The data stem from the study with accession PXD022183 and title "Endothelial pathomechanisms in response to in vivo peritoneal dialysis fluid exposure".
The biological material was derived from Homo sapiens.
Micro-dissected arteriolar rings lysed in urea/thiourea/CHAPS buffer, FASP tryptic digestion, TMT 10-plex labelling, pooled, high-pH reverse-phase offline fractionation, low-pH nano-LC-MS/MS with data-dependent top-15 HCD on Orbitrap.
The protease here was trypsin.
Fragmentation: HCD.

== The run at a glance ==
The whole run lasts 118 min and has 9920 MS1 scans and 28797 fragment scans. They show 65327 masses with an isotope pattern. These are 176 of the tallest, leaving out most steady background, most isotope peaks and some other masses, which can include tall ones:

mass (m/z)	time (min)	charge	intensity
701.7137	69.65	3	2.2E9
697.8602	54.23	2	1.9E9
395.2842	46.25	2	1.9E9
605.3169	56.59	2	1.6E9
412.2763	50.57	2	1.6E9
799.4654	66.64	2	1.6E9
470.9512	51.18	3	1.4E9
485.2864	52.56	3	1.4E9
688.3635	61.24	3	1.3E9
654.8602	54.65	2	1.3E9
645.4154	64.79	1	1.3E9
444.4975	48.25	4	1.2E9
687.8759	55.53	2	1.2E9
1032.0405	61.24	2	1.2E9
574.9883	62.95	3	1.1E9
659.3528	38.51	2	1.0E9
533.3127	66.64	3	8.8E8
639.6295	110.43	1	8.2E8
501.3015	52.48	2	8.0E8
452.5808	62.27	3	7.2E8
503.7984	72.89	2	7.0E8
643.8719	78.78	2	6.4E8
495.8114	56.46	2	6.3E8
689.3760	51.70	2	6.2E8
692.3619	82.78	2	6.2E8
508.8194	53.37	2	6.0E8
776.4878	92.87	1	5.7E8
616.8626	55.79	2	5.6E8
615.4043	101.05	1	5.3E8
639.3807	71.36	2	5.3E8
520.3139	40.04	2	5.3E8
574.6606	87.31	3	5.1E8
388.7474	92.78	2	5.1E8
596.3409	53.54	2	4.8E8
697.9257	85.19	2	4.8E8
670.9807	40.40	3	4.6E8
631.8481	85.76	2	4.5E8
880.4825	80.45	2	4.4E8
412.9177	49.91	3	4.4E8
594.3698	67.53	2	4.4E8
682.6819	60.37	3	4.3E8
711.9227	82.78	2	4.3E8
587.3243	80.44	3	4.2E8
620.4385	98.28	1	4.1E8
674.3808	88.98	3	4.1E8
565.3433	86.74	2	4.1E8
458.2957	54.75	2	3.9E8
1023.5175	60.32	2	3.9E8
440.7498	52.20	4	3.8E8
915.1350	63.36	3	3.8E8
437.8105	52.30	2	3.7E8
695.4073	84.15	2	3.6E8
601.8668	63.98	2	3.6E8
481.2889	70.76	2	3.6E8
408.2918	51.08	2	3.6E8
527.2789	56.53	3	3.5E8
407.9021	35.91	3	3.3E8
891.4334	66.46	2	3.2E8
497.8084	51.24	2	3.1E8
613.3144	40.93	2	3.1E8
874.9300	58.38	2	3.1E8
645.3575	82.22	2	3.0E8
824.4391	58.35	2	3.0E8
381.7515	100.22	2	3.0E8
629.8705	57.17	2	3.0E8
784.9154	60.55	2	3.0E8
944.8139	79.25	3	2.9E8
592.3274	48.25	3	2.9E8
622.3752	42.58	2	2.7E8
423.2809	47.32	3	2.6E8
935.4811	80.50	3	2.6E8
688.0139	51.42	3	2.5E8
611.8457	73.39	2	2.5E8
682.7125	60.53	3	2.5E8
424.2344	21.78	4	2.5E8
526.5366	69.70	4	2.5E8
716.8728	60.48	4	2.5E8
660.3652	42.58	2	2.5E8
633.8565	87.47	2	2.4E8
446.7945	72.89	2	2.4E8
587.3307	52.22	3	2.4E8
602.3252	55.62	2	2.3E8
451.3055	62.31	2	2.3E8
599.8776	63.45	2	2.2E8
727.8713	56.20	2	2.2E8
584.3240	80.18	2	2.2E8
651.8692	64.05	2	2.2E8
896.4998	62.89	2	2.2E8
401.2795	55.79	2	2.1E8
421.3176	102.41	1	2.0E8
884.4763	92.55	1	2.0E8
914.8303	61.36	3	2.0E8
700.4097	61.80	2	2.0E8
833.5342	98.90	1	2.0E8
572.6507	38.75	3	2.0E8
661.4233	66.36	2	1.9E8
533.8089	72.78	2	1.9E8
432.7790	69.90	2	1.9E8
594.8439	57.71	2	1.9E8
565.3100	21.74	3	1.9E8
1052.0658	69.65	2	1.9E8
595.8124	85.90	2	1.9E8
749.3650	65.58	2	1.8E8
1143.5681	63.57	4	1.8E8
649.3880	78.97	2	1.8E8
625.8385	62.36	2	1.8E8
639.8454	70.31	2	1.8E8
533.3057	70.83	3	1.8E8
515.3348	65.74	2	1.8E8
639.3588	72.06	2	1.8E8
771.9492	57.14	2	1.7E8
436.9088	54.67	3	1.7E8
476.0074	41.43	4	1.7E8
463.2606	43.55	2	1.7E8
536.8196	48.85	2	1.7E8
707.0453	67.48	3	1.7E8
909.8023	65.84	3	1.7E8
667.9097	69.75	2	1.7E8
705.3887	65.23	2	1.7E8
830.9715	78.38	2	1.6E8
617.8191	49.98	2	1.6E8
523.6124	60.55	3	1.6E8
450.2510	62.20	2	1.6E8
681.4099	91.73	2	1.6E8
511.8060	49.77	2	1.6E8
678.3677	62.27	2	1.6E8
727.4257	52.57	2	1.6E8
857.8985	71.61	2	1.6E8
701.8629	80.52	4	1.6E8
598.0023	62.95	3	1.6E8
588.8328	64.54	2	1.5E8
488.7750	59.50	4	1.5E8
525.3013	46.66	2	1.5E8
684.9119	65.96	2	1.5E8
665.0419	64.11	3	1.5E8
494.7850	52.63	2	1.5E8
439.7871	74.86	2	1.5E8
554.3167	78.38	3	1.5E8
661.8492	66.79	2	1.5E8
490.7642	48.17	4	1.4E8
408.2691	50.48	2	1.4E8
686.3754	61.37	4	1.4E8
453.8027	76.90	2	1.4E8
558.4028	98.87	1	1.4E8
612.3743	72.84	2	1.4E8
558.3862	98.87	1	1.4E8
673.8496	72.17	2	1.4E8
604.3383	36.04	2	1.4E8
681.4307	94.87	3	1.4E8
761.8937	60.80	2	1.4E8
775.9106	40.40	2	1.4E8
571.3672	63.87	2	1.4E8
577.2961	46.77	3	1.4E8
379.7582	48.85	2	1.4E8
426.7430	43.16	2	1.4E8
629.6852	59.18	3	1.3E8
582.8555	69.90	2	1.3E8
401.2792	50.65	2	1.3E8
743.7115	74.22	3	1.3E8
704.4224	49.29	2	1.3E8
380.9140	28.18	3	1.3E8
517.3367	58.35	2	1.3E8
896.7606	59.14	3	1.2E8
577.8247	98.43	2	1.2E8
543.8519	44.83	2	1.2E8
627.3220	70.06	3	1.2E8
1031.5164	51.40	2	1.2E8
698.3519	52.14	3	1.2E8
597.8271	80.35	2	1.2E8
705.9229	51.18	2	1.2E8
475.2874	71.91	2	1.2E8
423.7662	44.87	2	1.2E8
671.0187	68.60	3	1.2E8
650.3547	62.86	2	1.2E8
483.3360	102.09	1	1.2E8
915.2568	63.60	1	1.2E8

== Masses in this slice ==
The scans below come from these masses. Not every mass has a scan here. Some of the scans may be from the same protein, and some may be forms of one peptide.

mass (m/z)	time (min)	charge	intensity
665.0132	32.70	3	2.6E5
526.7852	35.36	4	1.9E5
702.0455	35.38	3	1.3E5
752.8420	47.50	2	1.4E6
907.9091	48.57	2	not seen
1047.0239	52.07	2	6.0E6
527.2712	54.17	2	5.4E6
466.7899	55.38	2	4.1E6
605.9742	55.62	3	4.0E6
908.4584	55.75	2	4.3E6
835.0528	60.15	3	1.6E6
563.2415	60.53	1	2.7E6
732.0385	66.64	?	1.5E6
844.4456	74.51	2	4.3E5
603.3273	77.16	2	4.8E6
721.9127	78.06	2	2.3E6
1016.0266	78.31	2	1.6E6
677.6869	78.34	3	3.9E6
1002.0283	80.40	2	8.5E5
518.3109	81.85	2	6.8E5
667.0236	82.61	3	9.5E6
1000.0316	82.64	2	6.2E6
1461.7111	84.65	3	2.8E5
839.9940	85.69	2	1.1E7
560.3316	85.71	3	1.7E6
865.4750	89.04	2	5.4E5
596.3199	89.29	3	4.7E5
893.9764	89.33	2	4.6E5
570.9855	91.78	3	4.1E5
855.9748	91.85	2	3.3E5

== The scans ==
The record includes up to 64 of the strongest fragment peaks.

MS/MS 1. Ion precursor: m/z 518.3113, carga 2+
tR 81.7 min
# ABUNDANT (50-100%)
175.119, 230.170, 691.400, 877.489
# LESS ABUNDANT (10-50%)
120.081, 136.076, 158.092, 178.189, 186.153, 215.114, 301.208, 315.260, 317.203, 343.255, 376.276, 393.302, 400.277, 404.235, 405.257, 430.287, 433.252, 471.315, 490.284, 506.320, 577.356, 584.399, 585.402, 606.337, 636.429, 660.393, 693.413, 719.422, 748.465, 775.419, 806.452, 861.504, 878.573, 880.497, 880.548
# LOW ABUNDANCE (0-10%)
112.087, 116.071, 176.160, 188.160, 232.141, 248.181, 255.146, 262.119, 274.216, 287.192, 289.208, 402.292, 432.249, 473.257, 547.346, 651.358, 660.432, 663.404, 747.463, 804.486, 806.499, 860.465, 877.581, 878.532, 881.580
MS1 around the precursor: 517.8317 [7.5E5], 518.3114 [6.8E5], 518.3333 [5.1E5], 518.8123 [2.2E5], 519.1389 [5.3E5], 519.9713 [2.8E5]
Peak labels:
112.087	Imm-R-NH3
120.081	Imm-F
158.092	y1-NH3
175.119	y1
215.114	y2-NH3
230.170	whole tag
232.141	y2
289.208	a1
317.203	b1
402.292	a2
430.287	b2
577.356	b3
606.337	y5
663.404	a4
691.400	b4
719.422	y6
804.486	b5
861.504	b6
Interpretation: [TMT6plex]-SIFNLGR
Certainty: 0.98

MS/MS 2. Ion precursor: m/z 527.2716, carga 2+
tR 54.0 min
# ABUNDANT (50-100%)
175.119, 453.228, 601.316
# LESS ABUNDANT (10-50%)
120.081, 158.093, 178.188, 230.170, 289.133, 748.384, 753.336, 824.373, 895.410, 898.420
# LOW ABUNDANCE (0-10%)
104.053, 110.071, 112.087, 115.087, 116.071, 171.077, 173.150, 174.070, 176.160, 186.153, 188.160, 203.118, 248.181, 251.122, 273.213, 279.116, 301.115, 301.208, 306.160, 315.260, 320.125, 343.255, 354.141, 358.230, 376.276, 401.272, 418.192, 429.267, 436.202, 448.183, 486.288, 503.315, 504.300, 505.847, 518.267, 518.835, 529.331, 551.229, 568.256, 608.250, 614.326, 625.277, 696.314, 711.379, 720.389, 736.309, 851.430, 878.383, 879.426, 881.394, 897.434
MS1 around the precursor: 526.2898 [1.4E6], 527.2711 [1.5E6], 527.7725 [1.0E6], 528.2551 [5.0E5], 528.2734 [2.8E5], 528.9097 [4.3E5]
Peak labels:
104.053	Imm-M
112.087	Imm-R-NH3
120.081	Imm-F
158.093	y1-NH3
175.119	y1
230.170	whole tag
251.122	internal FM-CO
273.213	a1
279.116	internal FM
289.133	y2-NH3
301.115	internal GAGD
301.208	b1
306.160	y2
320.125	internal GDF
358.230	b2
401.272	a3
429.267	b3
436.202	y3-NH3
453.228	y3
486.288	b4
518.267	prec-H2O²⁺
551.229	y4-NH3
568.256	y4
601.316	b5
608.250	y5-NH3
625.277	y5
696.314	y6
720.389	a6
736.309	y7-NH3
748.384	b6
753.336	y7
851.430	a7
879.426	b7
Interpretation: [TMT6plex]-AGAGDFMR
Certainty: 0.99

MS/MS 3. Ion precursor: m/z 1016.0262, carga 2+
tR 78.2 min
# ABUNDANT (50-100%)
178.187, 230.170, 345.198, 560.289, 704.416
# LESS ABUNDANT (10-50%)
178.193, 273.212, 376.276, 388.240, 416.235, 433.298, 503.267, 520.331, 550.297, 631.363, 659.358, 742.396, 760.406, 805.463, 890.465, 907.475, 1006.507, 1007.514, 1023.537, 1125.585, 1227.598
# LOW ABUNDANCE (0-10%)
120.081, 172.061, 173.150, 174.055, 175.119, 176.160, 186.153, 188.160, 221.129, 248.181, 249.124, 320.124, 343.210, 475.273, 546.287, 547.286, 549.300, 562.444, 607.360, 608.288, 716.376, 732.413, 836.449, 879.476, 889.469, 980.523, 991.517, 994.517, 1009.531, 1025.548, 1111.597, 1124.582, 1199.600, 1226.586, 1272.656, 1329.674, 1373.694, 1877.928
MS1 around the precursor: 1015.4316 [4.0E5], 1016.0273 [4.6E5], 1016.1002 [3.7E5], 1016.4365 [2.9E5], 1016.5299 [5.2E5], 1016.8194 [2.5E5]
Peak labels:
120.081	Imm-F
221.129	internal TF-CO
230.170	whole tag
249.124	internal TF
320.124	internal TW[Dioxidation]
345.198	b1
376.276	y1
388.240	a2
416.235	b2
433.298	y2
475.273	a3
503.267	b3
520.331	y3
560.289	b4
607.360	y4
631.363	a5
659.358	b5
704.416	y5
732.413	a6
742.396	b6-H2O
760.406	b6
805.463	y6
879.476	a7
889.469	b7-H2O
907.475	b7
1006.507	y7-NH3
1007.514	prec-NH3²⁺
1023.537	y7
1124.582	y8
1125.585	y8 iso1
1226.586	b9
1227.598	b9 iso1
Interpretation: [TMT6plex]-DASGVTFTW[Dioxidation]TPSSGK[TMT6plex]
Certainty: 0.90

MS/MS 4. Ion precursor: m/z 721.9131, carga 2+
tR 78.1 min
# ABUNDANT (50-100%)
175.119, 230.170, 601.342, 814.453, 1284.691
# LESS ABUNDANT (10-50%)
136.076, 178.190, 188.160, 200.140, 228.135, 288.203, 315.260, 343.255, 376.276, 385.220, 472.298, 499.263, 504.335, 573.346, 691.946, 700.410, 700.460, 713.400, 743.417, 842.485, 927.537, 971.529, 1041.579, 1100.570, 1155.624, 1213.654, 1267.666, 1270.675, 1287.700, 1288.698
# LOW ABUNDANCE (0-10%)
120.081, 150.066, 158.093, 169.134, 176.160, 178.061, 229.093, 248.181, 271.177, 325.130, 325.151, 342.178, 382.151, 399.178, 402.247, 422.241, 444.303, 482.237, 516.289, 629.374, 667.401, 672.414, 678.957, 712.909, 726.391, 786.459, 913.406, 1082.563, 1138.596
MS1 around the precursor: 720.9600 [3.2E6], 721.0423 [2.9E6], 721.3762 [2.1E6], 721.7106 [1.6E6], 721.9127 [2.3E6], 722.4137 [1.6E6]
Peak labels:
158.093	y1-NH3
175.119	y1
200.140	internal NL-CO
228.135	internal NL
229.093	internal NN
230.170	whole tag
271.177	y2-NH3
288.203	y2
315.260	a1
342.178	internal NLN
343.255	b1
385.220	y3-NH3
402.247	y3
444.303	a2
472.298	b2
499.263	y4-NH3
516.289	y4
573.346	a3
601.342	b3
629.374	y5
672.414	a4
700.410	b4
712.909	prec-H2O²⁺
713.400	prec-NH3²⁺
726.391	y6-NH3
743.417	y6
786.459	a5
814.453	b5
842.485	y7
927.537	b6
971.529	y8
1041.579	b7
1082.563	y9-H2O
1100.570	y9
1138.596	b8-NH3
1155.624	b8
Interpretation: [TMT6plex]-LEEVNLNNIR
Certainty: 0.99

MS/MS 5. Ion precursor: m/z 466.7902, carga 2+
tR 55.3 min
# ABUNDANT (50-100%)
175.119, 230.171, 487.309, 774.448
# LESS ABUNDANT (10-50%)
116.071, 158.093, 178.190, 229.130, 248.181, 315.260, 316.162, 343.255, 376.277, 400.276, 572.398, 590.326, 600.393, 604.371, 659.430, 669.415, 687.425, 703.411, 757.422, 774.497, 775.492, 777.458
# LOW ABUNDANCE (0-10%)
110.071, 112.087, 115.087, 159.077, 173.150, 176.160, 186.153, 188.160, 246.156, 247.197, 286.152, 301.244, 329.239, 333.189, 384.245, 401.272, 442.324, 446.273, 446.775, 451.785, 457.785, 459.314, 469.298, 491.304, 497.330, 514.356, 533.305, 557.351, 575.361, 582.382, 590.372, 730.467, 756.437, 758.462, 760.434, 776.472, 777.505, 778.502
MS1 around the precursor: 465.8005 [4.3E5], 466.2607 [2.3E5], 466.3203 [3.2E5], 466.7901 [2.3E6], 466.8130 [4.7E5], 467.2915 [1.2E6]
Peak labels:
112.087	Imm-R-NH3
158.093	y1-NH3
159.077	internal SA
175.119	y1
229.130	y2-NH3
230.171	whole tag
246.156	y2
315.260	a1
316.162	y3-NH3
333.189	y3
343.255	b1
400.276	b2
446.273	y4
457.785	prec-H2O²⁺
459.314	a3
469.298	b3-H2O
487.309	b3
533.305	y5
572.398	a4
582.382	b4-H2O
590.326	y6
600.393	b4
659.430	a5
669.415	b5-H2O
687.425	b5
730.467	a6
758.462	b6
Interpretation: [TMT6plex]-LGSLSAR
Certainty: 0.98

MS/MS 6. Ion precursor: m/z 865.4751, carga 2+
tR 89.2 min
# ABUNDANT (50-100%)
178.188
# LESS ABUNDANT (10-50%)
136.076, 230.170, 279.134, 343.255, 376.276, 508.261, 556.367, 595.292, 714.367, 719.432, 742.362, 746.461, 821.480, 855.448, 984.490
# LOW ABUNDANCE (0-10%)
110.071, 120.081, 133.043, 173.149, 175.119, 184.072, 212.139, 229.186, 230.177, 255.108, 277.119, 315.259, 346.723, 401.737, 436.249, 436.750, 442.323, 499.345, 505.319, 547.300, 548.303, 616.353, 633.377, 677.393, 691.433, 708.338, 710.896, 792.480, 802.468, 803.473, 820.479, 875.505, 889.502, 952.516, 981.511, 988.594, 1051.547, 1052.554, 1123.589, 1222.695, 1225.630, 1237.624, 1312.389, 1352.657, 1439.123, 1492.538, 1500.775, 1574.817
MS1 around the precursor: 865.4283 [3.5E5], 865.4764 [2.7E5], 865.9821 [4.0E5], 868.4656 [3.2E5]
Peak labels:
120.081	Imm-F
136.076	Imm-Y
230.170	whole tag
376.276	y1
505.319	y2
508.261	b2
595.292	b3
616.353	y3-NH3
633.377	y3
714.367	a4
742.362	b4
746.461	y4
855.448	b5
875.505	y5
984.490	b6
988.594	y6
1222.695	y8
1225.630	b8
Interpretation: [TMT6plex]-YDSFIELQEK[TMT6plex]
Certainty: 0.99

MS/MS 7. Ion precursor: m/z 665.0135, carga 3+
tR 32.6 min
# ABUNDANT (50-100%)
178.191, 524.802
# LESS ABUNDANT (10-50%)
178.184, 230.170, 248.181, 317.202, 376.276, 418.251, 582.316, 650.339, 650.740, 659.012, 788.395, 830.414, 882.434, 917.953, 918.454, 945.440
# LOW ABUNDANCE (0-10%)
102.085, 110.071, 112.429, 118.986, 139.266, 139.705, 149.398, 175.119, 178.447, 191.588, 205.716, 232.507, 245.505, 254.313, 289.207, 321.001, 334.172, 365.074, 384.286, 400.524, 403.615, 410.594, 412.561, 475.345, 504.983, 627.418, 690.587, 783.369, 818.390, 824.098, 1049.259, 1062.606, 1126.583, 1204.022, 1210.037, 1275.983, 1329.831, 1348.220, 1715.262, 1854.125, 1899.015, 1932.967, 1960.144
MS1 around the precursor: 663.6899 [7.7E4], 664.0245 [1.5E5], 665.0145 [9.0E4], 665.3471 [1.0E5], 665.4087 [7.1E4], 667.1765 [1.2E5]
Peak labels:
230.170	whole tag
289.207	a1
317.202	b1
376.276	y1
418.251	b2
475.345	y2
524.802	y7²⁺
582.316	y8²⁺
659.012	prec-H2O³⁺
788.395	y12²⁺
830.414	b6
945.440	b7
Interpretation: [TMT6plex]-STPAEDDSRDSQVK[TMT6plex]
Certainty: 0.85

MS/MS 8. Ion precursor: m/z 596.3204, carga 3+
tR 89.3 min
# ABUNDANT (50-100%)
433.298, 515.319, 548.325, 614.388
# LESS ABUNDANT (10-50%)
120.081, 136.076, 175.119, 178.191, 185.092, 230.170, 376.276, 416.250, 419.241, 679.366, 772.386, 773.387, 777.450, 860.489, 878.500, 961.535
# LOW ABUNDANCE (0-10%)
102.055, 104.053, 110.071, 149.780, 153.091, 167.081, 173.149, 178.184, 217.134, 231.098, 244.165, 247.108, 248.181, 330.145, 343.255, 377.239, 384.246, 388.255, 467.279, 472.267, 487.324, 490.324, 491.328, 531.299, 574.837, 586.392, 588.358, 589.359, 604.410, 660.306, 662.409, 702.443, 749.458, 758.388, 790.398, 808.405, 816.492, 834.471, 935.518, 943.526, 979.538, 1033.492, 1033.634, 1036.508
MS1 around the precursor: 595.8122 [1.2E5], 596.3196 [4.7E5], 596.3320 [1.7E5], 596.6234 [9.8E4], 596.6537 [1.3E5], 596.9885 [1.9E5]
Peak labels:
102.055	Imm-E
104.053	Imm-M
136.076	Imm-Y
230.170	whole tag
231.098	internal TE
376.276	y1
388.255	a1
416.250	b1
433.298	y2
487.324	a2
515.319	b2
531.299	y3-NH3
548.325	y3
586.392	a3
614.388	b3
679.366	y4
749.458	a4
777.450	b4
790.398	y5-H2O
808.405	y5
860.489	b5-H2O
878.500	b5
961.535	b6-H2O
979.538	b6
Interpretation: [TMT6plex]-WVVYTTEMN[Deamidated]GK[TMT6plex]
Certainty: 0.99

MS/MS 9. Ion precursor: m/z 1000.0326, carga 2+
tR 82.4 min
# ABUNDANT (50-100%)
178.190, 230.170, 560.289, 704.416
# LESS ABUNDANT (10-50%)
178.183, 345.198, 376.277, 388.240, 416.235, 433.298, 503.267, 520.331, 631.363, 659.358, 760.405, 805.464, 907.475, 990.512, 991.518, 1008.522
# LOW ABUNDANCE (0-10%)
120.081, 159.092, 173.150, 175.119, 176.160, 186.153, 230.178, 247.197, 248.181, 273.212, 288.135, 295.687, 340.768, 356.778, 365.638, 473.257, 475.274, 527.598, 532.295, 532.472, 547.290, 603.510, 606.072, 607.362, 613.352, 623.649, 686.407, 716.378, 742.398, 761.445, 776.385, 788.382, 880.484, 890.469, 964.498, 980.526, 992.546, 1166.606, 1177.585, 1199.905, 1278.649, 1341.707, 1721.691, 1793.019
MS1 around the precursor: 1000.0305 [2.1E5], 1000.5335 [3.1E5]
Relative to scan 3, the neutral mass is about 31.99 Da lighter. The peaks in common include that scan's b6, b7, y1, y2, y3, y4, y5 and y6.
Peak labels:
120.081	Imm-F
159.092	Imm-W
230.170	whole tag
288.135	internal TW
345.198	b1
376.277	y1
388.240	a2
416.235	b2
433.298	y2
475.274	a3
503.267	b3
520.331	y3
532.295	a4
560.289	b4
607.362	y4
631.363	a5
659.358	b5
686.407	y5-H2O
704.416	y5
742.398	b6-H2O
760.405	b6
805.464	y6
907.475	b7
980.526	a8
990.512	b8-H2O
991.518	prec-NH3²⁺
1008.522	b8
Interpretation: [TMT6plex]-DASGVTFTWTPSSGK[TMT6plex]
Certainty: 0.99

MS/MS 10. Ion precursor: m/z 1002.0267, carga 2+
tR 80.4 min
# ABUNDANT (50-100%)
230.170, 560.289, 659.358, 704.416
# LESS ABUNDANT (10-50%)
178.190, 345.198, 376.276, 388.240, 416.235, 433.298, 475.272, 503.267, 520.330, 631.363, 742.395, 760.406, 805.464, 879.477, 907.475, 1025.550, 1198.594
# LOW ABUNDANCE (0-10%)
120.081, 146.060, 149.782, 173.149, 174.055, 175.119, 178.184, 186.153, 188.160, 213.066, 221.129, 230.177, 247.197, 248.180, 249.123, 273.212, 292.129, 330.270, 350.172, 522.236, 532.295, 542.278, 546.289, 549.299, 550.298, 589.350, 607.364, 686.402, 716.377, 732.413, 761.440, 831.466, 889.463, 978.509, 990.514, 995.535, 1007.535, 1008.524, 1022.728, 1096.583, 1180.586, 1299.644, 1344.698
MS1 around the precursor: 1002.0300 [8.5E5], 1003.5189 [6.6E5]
Against scan 9, this peptide measures about 3.99 Da heavier. Recurring here: scan 9's b7, b8, y1, y2, y3, y4, y5 and y6.
Peak labels:
120.081	Imm-F
221.129	internal TF-CO
230.170	whole tag
249.123	internal TF
292.129	internal TW[Trp->Kynurenin]
345.198	b1
350.172	internal TFT
376.276	y1
388.240	a2
416.235	b2
433.298	y2
475.272	a3
503.267	b3
520.330	y3
532.295	a4
542.278	b4-H2O
560.289	b4
589.350	y4-H2O
607.364	y4
631.363	a5
659.358	b5
686.402	y5-H2O
704.416	y5
732.413	a6
742.395	b6-H2O
760.406	b6
805.464	y6
879.477	a7
889.463	b7-H2O
907.475	b7
978.509	y7-NH3
990.514	b8-H2O
995.535	y7
1008.524	b8
1096.583	y8
1180.586	b9-H2O
1198.594	b9
1299.644	b10
1344.698	y10
Interpretation: [TMT6plex]-DASGVTFTW[Trp->Kynurenin]TPSSGK[TMT6plex]
Certainty: 0.90

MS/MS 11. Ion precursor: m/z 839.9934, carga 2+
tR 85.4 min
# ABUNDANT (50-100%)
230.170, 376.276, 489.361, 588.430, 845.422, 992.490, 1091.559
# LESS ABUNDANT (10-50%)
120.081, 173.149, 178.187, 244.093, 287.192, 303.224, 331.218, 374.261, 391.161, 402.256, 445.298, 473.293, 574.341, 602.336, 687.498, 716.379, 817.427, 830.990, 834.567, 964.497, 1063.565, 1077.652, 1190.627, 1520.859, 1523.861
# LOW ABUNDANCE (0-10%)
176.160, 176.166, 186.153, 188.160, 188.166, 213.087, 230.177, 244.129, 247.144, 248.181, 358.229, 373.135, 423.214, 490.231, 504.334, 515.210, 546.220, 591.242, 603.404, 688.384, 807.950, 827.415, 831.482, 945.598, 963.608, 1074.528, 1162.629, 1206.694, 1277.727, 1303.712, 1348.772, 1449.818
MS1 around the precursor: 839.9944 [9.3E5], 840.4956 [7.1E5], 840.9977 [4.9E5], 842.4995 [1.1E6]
Peak labels:
120.081	Imm-F
230.170	whole tag
244.093	internal EN
247.144	internal FV
303.224	a1
331.218	b1
373.135	internal ENE
374.261	a2
376.276	y1
391.161	internal NEF
402.256	b2
445.298	a3
473.293	b3
489.361	y2
490.231	internal NEFV
574.341	a4
588.430	y3
602.336	b4
687.498	y4
688.384	a5
716.379	b5
817.427	a6
827.415	b6-H2O
830.990	prec-H2O²⁺
831.482	prec-NH3²⁺
834.567	y5
845.422	b6
945.598	y6-H2O
963.608	y6
964.497	a7
992.490	b7
1063.565	a8
1074.528	b8-NH3
1077.652	y7
1091.559	b8
1162.629	a9
1190.627	b9
1206.694	y8
1277.727	y9
1303.712	b10
1348.772	y10
Interpretation: [TMT6plex]-TAAENEFVVLK[TMT6plex]
Certainty: 0.99

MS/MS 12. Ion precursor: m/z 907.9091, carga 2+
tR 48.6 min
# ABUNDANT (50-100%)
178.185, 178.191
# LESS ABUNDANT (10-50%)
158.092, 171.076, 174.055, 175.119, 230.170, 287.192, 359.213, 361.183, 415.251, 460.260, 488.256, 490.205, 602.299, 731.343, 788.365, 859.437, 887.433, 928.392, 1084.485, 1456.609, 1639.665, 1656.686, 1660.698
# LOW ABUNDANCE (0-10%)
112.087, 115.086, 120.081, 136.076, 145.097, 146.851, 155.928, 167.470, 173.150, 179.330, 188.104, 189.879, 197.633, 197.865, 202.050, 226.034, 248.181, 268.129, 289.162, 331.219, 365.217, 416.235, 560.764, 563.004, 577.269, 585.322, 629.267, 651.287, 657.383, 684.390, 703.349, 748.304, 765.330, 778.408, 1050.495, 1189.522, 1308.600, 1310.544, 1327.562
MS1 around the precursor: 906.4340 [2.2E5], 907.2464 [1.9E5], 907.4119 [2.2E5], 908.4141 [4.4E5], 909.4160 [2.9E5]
Peak labels:
112.087	Imm-R-NH3
136.076	Imm-Y
158.092	y1-NH3
175.119	y1
230.170	whole tag
289.162	y3
331.219	a1
359.213	b1
460.260	a2
488.256	b2
490.205	y4-NH3
602.299	b3
651.287	y6
703.349	a4
731.343	b4
748.304	y7-NH3
765.330	y7
788.365	b5
859.437	a6
887.433	b6
928.392	y8
1050.495	b7
1084.485	y10
1308.600	b10
1310.544	y12-NH3
1327.562	y12
1456.609	y13
Interpretation: [TMT6plex]-EENEGVYNGSW[Dioxidation]GGR
Certainty: 0.90

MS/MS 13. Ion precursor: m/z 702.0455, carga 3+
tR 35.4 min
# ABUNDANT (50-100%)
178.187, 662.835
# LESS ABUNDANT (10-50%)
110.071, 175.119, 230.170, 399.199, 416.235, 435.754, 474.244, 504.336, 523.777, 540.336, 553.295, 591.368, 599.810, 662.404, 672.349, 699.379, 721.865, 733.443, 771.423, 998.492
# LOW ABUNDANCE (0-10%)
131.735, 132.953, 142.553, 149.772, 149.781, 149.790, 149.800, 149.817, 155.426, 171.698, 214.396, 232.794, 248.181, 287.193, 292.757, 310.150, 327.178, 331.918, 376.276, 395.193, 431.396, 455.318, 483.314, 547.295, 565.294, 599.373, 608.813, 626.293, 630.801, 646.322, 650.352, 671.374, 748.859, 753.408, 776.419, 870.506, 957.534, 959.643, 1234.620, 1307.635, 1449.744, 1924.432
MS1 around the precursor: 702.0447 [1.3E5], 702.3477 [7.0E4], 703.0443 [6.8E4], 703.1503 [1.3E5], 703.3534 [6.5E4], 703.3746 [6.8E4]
Peak labels:
110.071	Imm-H
230.170	whole tag
376.276	y1
395.193	internal PPAE
416.235	b2
435.754	y7²⁺
474.244	b7²⁺
504.336	y3
523.777	b8²⁺
553.295	b3
565.294	b9-H2O²⁺
591.368	y4
608.813	b10-H2O²⁺
650.352	b4
662.404	y5
721.865	b12²⁺
733.443	y6
776.419	y14²⁺
870.506	y7
957.534	y8
1234.620	b10
Interpretation: [TMT6plex]-ADHPPAEVTSHAASGAK[TMT6plex]
Certainty: 0.99

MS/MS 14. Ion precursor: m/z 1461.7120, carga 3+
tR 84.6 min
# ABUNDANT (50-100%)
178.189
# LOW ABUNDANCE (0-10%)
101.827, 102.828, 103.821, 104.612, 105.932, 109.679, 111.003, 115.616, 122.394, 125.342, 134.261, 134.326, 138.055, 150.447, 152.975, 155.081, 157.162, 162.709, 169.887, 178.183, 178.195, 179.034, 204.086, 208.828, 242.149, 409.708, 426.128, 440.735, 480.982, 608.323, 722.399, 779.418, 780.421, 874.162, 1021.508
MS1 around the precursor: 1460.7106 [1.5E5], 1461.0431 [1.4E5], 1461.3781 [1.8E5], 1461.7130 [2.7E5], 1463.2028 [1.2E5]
Peak labels: none made
Interpretation: unknown

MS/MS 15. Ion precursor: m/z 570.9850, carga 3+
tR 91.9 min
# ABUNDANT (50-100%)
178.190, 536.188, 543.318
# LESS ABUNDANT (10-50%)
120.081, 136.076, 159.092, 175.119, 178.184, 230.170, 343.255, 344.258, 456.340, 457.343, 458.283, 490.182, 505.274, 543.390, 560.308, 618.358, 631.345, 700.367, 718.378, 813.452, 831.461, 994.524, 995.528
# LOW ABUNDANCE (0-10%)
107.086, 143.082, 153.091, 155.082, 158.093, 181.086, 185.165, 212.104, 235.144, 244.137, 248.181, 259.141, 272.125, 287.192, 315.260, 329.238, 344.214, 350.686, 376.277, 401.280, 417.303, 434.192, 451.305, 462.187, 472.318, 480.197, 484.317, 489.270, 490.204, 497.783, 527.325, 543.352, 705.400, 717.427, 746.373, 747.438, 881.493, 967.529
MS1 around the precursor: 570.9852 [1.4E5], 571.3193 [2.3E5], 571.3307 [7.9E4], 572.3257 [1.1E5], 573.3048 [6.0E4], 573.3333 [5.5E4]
Peak labels:
136.076	Imm-Y
158.093	y1-NH3
175.119	y1
230.170	whole tag
244.137	y5-H2O²⁺
259.141	y2-NH3
329.238	b1
489.270	b2
505.274	y5
560.308	b3
618.358	y6
631.345	b4
700.367	b5-H2O
717.427	y7
718.378	b5
813.452	b6-H2O
831.461	b6
994.524	b7
995.528	b7 iso1
Interpretation: [TMT6plex]-VC[Carbamidomethyl]AASLYVLGTATR
Certainty: 0.99

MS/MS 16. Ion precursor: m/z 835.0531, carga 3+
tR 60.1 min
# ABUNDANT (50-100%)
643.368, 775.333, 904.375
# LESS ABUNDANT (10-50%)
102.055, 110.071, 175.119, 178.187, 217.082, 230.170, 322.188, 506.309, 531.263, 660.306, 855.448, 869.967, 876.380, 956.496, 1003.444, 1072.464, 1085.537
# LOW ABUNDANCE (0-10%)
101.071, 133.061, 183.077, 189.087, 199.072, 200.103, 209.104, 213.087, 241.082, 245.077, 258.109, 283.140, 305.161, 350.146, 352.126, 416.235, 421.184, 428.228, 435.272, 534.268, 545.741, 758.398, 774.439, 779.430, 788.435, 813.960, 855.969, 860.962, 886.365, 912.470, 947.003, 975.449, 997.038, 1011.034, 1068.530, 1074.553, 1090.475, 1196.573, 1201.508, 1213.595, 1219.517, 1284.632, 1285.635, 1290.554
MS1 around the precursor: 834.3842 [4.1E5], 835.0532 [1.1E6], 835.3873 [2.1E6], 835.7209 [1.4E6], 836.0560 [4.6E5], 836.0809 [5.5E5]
Peak labels:
101.071	Imm-Q
102.055	Imm-E
110.071	Imm-H
175.119	y1
189.087	internal SE-CO
199.072	internal SE-H2O
200.103	internal AQ
209.104	internal HA
213.087	internal PD
217.082	internal SE
230.170	whole tag
245.077	internal ED
258.109	internal QE
305.161	y2-NH3
322.188	y2
350.146	internal PDH
416.235	b2
421.184	internal PDHA
428.228	y7²⁺
435.272	y3
506.309	y4
531.263	b3
534.268	y9-H2O²⁺
643.368	y5
660.306	b4
758.398	y6
775.333	b5
855.448	y7
876.380	a6
886.365	b6-H2O
904.375	b6
956.496	y8
975.449	a7
1003.444	b7
1072.464	b8-H2O
1085.537	y9
1090.475	b8
1196.573	y10-NH3
1201.508	b9-H2O
1213.595	y10
1219.517	b9
1284.632	y11
1285.635	y11 iso1
1290.554	b10
Interpretation: [TMT6plex]-GEDEDEVSEAQETPDHAIFR
Certainty: 0.99

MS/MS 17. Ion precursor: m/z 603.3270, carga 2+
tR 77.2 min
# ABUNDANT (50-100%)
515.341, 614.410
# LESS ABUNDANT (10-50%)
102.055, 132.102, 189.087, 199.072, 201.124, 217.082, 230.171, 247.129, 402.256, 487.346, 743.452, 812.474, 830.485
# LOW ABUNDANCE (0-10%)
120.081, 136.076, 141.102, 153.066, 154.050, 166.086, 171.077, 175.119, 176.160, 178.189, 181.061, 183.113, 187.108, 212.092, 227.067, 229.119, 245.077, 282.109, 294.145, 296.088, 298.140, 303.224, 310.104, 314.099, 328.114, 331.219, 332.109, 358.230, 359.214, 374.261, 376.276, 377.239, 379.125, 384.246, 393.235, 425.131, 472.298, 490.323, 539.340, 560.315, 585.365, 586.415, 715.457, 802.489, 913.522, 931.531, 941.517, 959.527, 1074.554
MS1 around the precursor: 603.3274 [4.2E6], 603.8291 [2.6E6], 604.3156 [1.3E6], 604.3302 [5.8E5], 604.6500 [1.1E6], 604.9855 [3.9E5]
Peak labels:
102.055	Imm-E
132.102	y1
189.087	internal ES-CO
199.072	internal ES-H2O
217.082	internal ES
227.067	internal ED-H2O
229.119	y2-H2O
230.171	whole tag
245.077	internal ED
247.129	y2
303.224	a1
314.099	internal SED-H2O
331.219	b1
332.109	internal SED
374.261	a2
384.246	b2-H2O
402.256	b2
487.346	a3
515.341	b3
586.415	a4
614.410	b4
715.457	a5
743.452	b5
802.489	a6
812.474	b6-H2O
830.485	b6
931.531	a7
941.517	b7-H2O
959.527	b7
1074.554	b8
Interpretation: [TMT6plex]-TALVESEDL
Certainty: 0.99

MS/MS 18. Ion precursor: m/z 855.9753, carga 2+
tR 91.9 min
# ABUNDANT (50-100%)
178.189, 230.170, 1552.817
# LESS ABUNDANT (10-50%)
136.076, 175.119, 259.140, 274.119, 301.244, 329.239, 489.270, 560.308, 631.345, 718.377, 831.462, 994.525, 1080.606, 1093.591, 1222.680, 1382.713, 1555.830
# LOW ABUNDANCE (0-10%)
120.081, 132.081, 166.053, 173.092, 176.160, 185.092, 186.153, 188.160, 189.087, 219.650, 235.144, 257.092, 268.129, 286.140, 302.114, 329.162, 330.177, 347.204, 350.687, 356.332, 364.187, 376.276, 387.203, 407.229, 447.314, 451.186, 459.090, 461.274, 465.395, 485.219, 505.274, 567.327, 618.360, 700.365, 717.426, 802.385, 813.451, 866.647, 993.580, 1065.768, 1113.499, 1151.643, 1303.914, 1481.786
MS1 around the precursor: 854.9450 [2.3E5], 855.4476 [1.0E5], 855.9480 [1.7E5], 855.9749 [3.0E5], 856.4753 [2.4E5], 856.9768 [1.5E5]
Same neutral mass as scan 15, at another charge and at about the same time. Shared peaks include that scan's b4, b5, b6, b7, y1, y5, y6 and y7.
Peak labels:
136.076	Imm-Y
173.092	internal TA
175.119	y1
230.170	whole tag
259.140	y2-NH3
301.244	a1
329.239	b1
330.177	y3-NH3
347.204	y3
364.187	internal SLY
461.274	a2
489.270	b2
505.274	y5
560.308	b3
618.360	y6
631.345	b4
700.365	b5-H2O
717.426	y7
718.377	b5
813.451	b6-H2O
831.462	b6
993.580	y9
994.525	b7
1080.606	y10
1093.591	b8
1151.643	y11
1222.680	y12
1382.713	y13
Interpretation: [TMT6plex]-VC[Carbamidomethyl]AASLYVLGTATR
Certainty: 0.99

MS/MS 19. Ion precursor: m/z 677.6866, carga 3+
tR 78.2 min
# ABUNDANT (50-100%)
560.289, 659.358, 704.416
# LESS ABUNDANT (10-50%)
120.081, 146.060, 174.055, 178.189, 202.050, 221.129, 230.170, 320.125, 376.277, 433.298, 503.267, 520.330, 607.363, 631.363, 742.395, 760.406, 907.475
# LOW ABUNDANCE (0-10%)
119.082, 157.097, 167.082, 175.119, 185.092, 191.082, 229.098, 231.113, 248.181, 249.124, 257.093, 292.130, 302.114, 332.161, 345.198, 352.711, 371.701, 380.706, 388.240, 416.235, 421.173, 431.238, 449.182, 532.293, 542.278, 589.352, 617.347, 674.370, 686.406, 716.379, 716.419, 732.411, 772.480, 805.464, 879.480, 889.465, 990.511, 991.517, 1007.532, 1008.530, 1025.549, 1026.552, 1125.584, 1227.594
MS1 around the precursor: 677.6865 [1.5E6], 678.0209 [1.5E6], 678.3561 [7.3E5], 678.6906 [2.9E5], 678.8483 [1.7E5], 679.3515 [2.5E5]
Same neutral mass as scan 3, at another charge and at about the same time. Recurring here: scan 3's b6, b7, y1, y2, y3, y4, y5 and y6.
Peak labels:
120.081	Imm-F
157.097	internal GV
167.082	internal PS-H2O
185.092	internal PS
221.129	internal TF-CO
230.170	whole tag
231.113	internal TF-H2O
249.124	internal TF
292.130	internal TW[Dioxidation]-CO
302.114	internal TW[Dioxidation]-H2O
320.125	internal TW[Dioxidation]
345.198	b1
352.711	y5²⁺
376.277	y1
388.240	a2
416.235	b2
421.173	internal TW[Dioxidation]T
433.298	y2
503.267	b3
520.330	y3
532.293	a4
542.278	b4-H2O
560.289	b4
589.352	y4-H2O
607.363	y4
631.363	a5
659.358	b5
686.406	y5-H2O
704.416	y5
732.411	a6
742.395	b6-H2O
760.406	b6
805.464	y6
879.480	a7
889.465	b7-H2O
907.475	b7
990.511	b8-H2O
991.517	b8-H2O iso1
1008.530	b8
Interpretation: [TMT6plex]-DASGVTFTW[Dioxidation]TPSSGK[TMT6plex]
Certainty: 0.90

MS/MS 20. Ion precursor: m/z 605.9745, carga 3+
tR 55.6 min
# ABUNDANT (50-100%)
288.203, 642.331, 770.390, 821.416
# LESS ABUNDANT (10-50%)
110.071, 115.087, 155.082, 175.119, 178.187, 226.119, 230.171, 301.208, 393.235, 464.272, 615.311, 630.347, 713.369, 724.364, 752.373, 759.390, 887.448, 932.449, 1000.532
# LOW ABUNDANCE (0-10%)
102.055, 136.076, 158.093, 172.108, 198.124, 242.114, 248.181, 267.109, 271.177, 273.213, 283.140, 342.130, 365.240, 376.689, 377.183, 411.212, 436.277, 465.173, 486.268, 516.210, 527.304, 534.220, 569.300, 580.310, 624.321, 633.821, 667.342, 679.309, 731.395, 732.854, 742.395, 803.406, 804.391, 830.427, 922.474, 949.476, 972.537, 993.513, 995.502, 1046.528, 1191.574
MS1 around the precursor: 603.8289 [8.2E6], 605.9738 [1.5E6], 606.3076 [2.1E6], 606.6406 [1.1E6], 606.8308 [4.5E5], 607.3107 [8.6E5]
Peak labels:
102.055	Imm-E
136.076	Imm-Y
155.082	internal GP
158.093	y1-NH3
175.119	y1
198.124	internal PQ-CO
226.119	internal PQ
230.171	whole tag
242.114	internal PGS
271.177	y2-NH3
273.213	a1
283.140	internal GPQ
288.203	y2
301.208	b1
342.130	internal PED
411.212	y7²⁺
527.304	b3
534.220	internal PGSYE
580.310	y4
624.321	b4-H2O
642.331	b4
667.342	y5
713.369	b5
724.364	y6
742.395	a6
752.373	b6-H2O
770.390	b6
803.406	y7-H2O
804.391	y7-NH3
821.416	y7
932.449	y8-NH3
949.476	y8
995.502	b8
1046.528	y9
Interpretation: [TMT6plex]-APEDAGPQPGSYEIR
Certainty: 0.99

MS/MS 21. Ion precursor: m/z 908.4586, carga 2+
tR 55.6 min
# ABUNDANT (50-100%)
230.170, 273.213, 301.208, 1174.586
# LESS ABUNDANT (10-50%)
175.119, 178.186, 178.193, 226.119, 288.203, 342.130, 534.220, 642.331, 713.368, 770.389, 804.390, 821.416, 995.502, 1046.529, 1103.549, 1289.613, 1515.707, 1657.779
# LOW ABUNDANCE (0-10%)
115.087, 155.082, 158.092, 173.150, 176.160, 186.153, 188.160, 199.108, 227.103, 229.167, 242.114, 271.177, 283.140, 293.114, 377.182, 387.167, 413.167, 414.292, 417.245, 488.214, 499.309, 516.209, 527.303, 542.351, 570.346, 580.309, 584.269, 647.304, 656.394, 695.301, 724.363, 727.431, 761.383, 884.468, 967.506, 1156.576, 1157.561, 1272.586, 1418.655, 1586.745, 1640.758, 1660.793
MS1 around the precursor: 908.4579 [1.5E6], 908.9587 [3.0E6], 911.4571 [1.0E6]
The same neutral mass as scan 20, at another charge and at about the same time. The peaks in common include that scan's b6, b8, y1, y2, y4, y6, y7 and y9.
Peak labels:
155.082	internal GP
158.092	y1-NH3
175.119	y1
199.108	internal PE-CO
226.119	internal PQ
227.103	internal PE
230.170	whole tag
242.114	internal PGS
271.177	y2-NH3
273.213	a1
283.140	internal GPQ
288.203	y2
293.114	internal YE
301.208	b1
342.130	internal PED
413.167	internal PEDA
417.245	y3
499.309	a3
527.303	b3
534.220	internal PGSYE
580.309	y4
642.331	b4
647.304	internal PGSYEI
713.368	b5
724.363	y6
770.389	b6
804.390	y7-NH3
821.416	y7
967.506	a8
995.502	b8
1046.529	y9
1103.549	y10
1156.576	y11-H2O
1157.561	y11-NH3
1174.586	y11
1272.586	y12-NH3
1289.613	y12
1418.655	y13
1515.707	y14
Interpretation: [TMT6plex]-APEDAGPQPGSYEIR
Certainty: 0.99

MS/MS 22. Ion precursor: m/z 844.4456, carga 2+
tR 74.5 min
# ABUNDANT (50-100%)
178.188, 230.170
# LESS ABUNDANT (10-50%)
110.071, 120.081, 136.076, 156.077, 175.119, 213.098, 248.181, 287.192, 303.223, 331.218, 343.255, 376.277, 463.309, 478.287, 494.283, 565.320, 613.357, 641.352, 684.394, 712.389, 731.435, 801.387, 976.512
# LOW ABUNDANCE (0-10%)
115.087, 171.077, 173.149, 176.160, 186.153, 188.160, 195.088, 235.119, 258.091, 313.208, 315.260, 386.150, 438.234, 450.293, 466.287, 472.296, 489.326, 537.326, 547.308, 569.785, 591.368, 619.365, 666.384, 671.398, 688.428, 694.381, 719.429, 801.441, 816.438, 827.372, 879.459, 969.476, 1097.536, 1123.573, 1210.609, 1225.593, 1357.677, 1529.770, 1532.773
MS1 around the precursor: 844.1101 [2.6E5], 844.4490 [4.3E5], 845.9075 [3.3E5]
Peak labels:
120.081	Imm-F
230.170	whole tag
303.223	a1
331.218	b1
376.277	y1
386.150	internal PC[Carbamidomethyl]Q
450.293	a2
463.309	y2
478.287	b2
537.326	a3
547.308	b3-H2O
565.320	b3
591.368	y3
684.394	a4
694.381	b4-H2O
712.389	b4
719.429	y4
879.459	y5
969.476	b6
976.512	y6
1097.536	b7
1123.573	y7
1210.609	y8
1225.593	b8
1357.677	y9
Interpretation: [TMT6plex]-TFSFPC[Carbamidomethyl]QQSK[TMT6plex]
Certainty: 0.99

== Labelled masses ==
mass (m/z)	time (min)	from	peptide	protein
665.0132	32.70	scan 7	[TMT6plex]-STPAEDDSRDSQVK[TMT6plex]	LIMA1
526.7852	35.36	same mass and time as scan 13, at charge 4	[TMT6plex]-ADHPPAEVTSHAASGAK[TMT6plex]	LIMA1
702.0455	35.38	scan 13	[TMT6plex]-ADHPPAEVTSHAASGAK[TMT6plex]	LIMA1
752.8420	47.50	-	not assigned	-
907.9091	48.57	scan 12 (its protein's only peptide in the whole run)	[TMT6plex]-EENEGVYNGSW[Dioxidation]GGR	ALDH7A1 (rests on one peptide)
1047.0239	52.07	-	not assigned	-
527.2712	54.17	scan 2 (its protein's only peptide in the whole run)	[TMT6plex]-AGAGDFMR	FKBP10 (rests on one peptide)
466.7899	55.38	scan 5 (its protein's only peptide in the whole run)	[TMT6plex]-LGSLSAR	PLIN5 (or a close relative) (rests on one peptide)
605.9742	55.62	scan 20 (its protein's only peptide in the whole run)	[TMT6plex]-APEDAGPQPGSYEIR	HEBP2 (rests on one peptide)
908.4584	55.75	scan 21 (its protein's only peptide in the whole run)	[TMT6plex]-APEDAGPQPGSYEIR	HEBP2 (rests on one peptide)
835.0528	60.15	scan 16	[TMT6plex]-GEDEDEVSEAQETPDHAIFR	AEBP1
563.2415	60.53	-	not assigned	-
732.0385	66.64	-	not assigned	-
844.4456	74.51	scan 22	[TMT6plex]-TFSFPC[Carbamidomethyl]QQSK[TMT6plex]	HK1
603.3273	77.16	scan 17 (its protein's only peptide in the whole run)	[TMT6plex]-TALVESEDL	PALLD (rests on one peptide)
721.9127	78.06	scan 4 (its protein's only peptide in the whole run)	[TMT6plex]-LEEVNLNNIR	TMOD1 (rests on one peptide)
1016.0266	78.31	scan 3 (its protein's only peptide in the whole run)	[TMT6plex]-DASGVTFTW[Dioxidation]TPSSGK[TMT6plex]	IGHA1 (rests on one peptide)
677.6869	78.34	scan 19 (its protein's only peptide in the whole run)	[TMT6plex]-DASGVTFTW[Dioxidation]TPSSGK[TMT6plex]	IGHA1 (rests on one peptide)
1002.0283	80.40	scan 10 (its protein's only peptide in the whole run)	[TMT6plex]-DASGVTFTW[Trp->Kynurenin]TPSSGK[TMT6plex]	IGHA1 (rests on one peptide)
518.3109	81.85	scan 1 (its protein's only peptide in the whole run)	[TMT6plex]-SIFNLGR	ARHGAP30 (or a close relative) (rests on one peptide)
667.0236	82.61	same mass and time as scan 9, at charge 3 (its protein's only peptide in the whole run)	[TMT6plex]-DASGVTFTWTPSSGK[TMT6plex]	IGHA1 (rests on one peptide)
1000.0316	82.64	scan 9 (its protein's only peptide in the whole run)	[TMT6plex]-DASGVTFTWTPSSGK[TMT6plex]	IGHA1 (rests on one peptide)
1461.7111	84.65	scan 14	not assigned	-
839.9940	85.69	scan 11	[TMT6plex]-TAAENEFVVLK[TMT6plex]	KRT7 (or a close relative)
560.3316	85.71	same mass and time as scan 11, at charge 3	[TMT6plex]-TAAENEFVVLK[TMT6plex]	KRT7 (or a close relative)
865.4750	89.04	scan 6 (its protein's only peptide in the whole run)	[TMT6plex]-YDSFIELQEK[TMT6plex]	FARSB (rests on one peptide)
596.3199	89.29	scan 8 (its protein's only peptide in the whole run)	[TMT6plex]-WVVYTTEMN[Deamidated]GK[TMT6plex]	NDUFA12 (rests on one peptide)
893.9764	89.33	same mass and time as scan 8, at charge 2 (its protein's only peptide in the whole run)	[TMT6plex]-WVVYTTEMN[Deamidated]GK[TMT6plex]	NDUFA12 (rests on one peptide)
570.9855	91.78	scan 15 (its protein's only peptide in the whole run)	[TMT6plex]-VC[Carbamidomethyl]AASLYVLGTATR	MTFP1 (rests on one peptide)
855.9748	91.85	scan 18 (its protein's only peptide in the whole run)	[TMT6plex]-VC[Carbamidomethyl]AASLYVLGTATR	MTFP1 (rests on one peptide)

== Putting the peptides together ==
- Scans 7 and 13: 2 peptides of LIM domain and actin-binding protein 1 (LIMA1, Q9UHB6). These scans cover residues 101-117 and 336-349 of its 759 residues.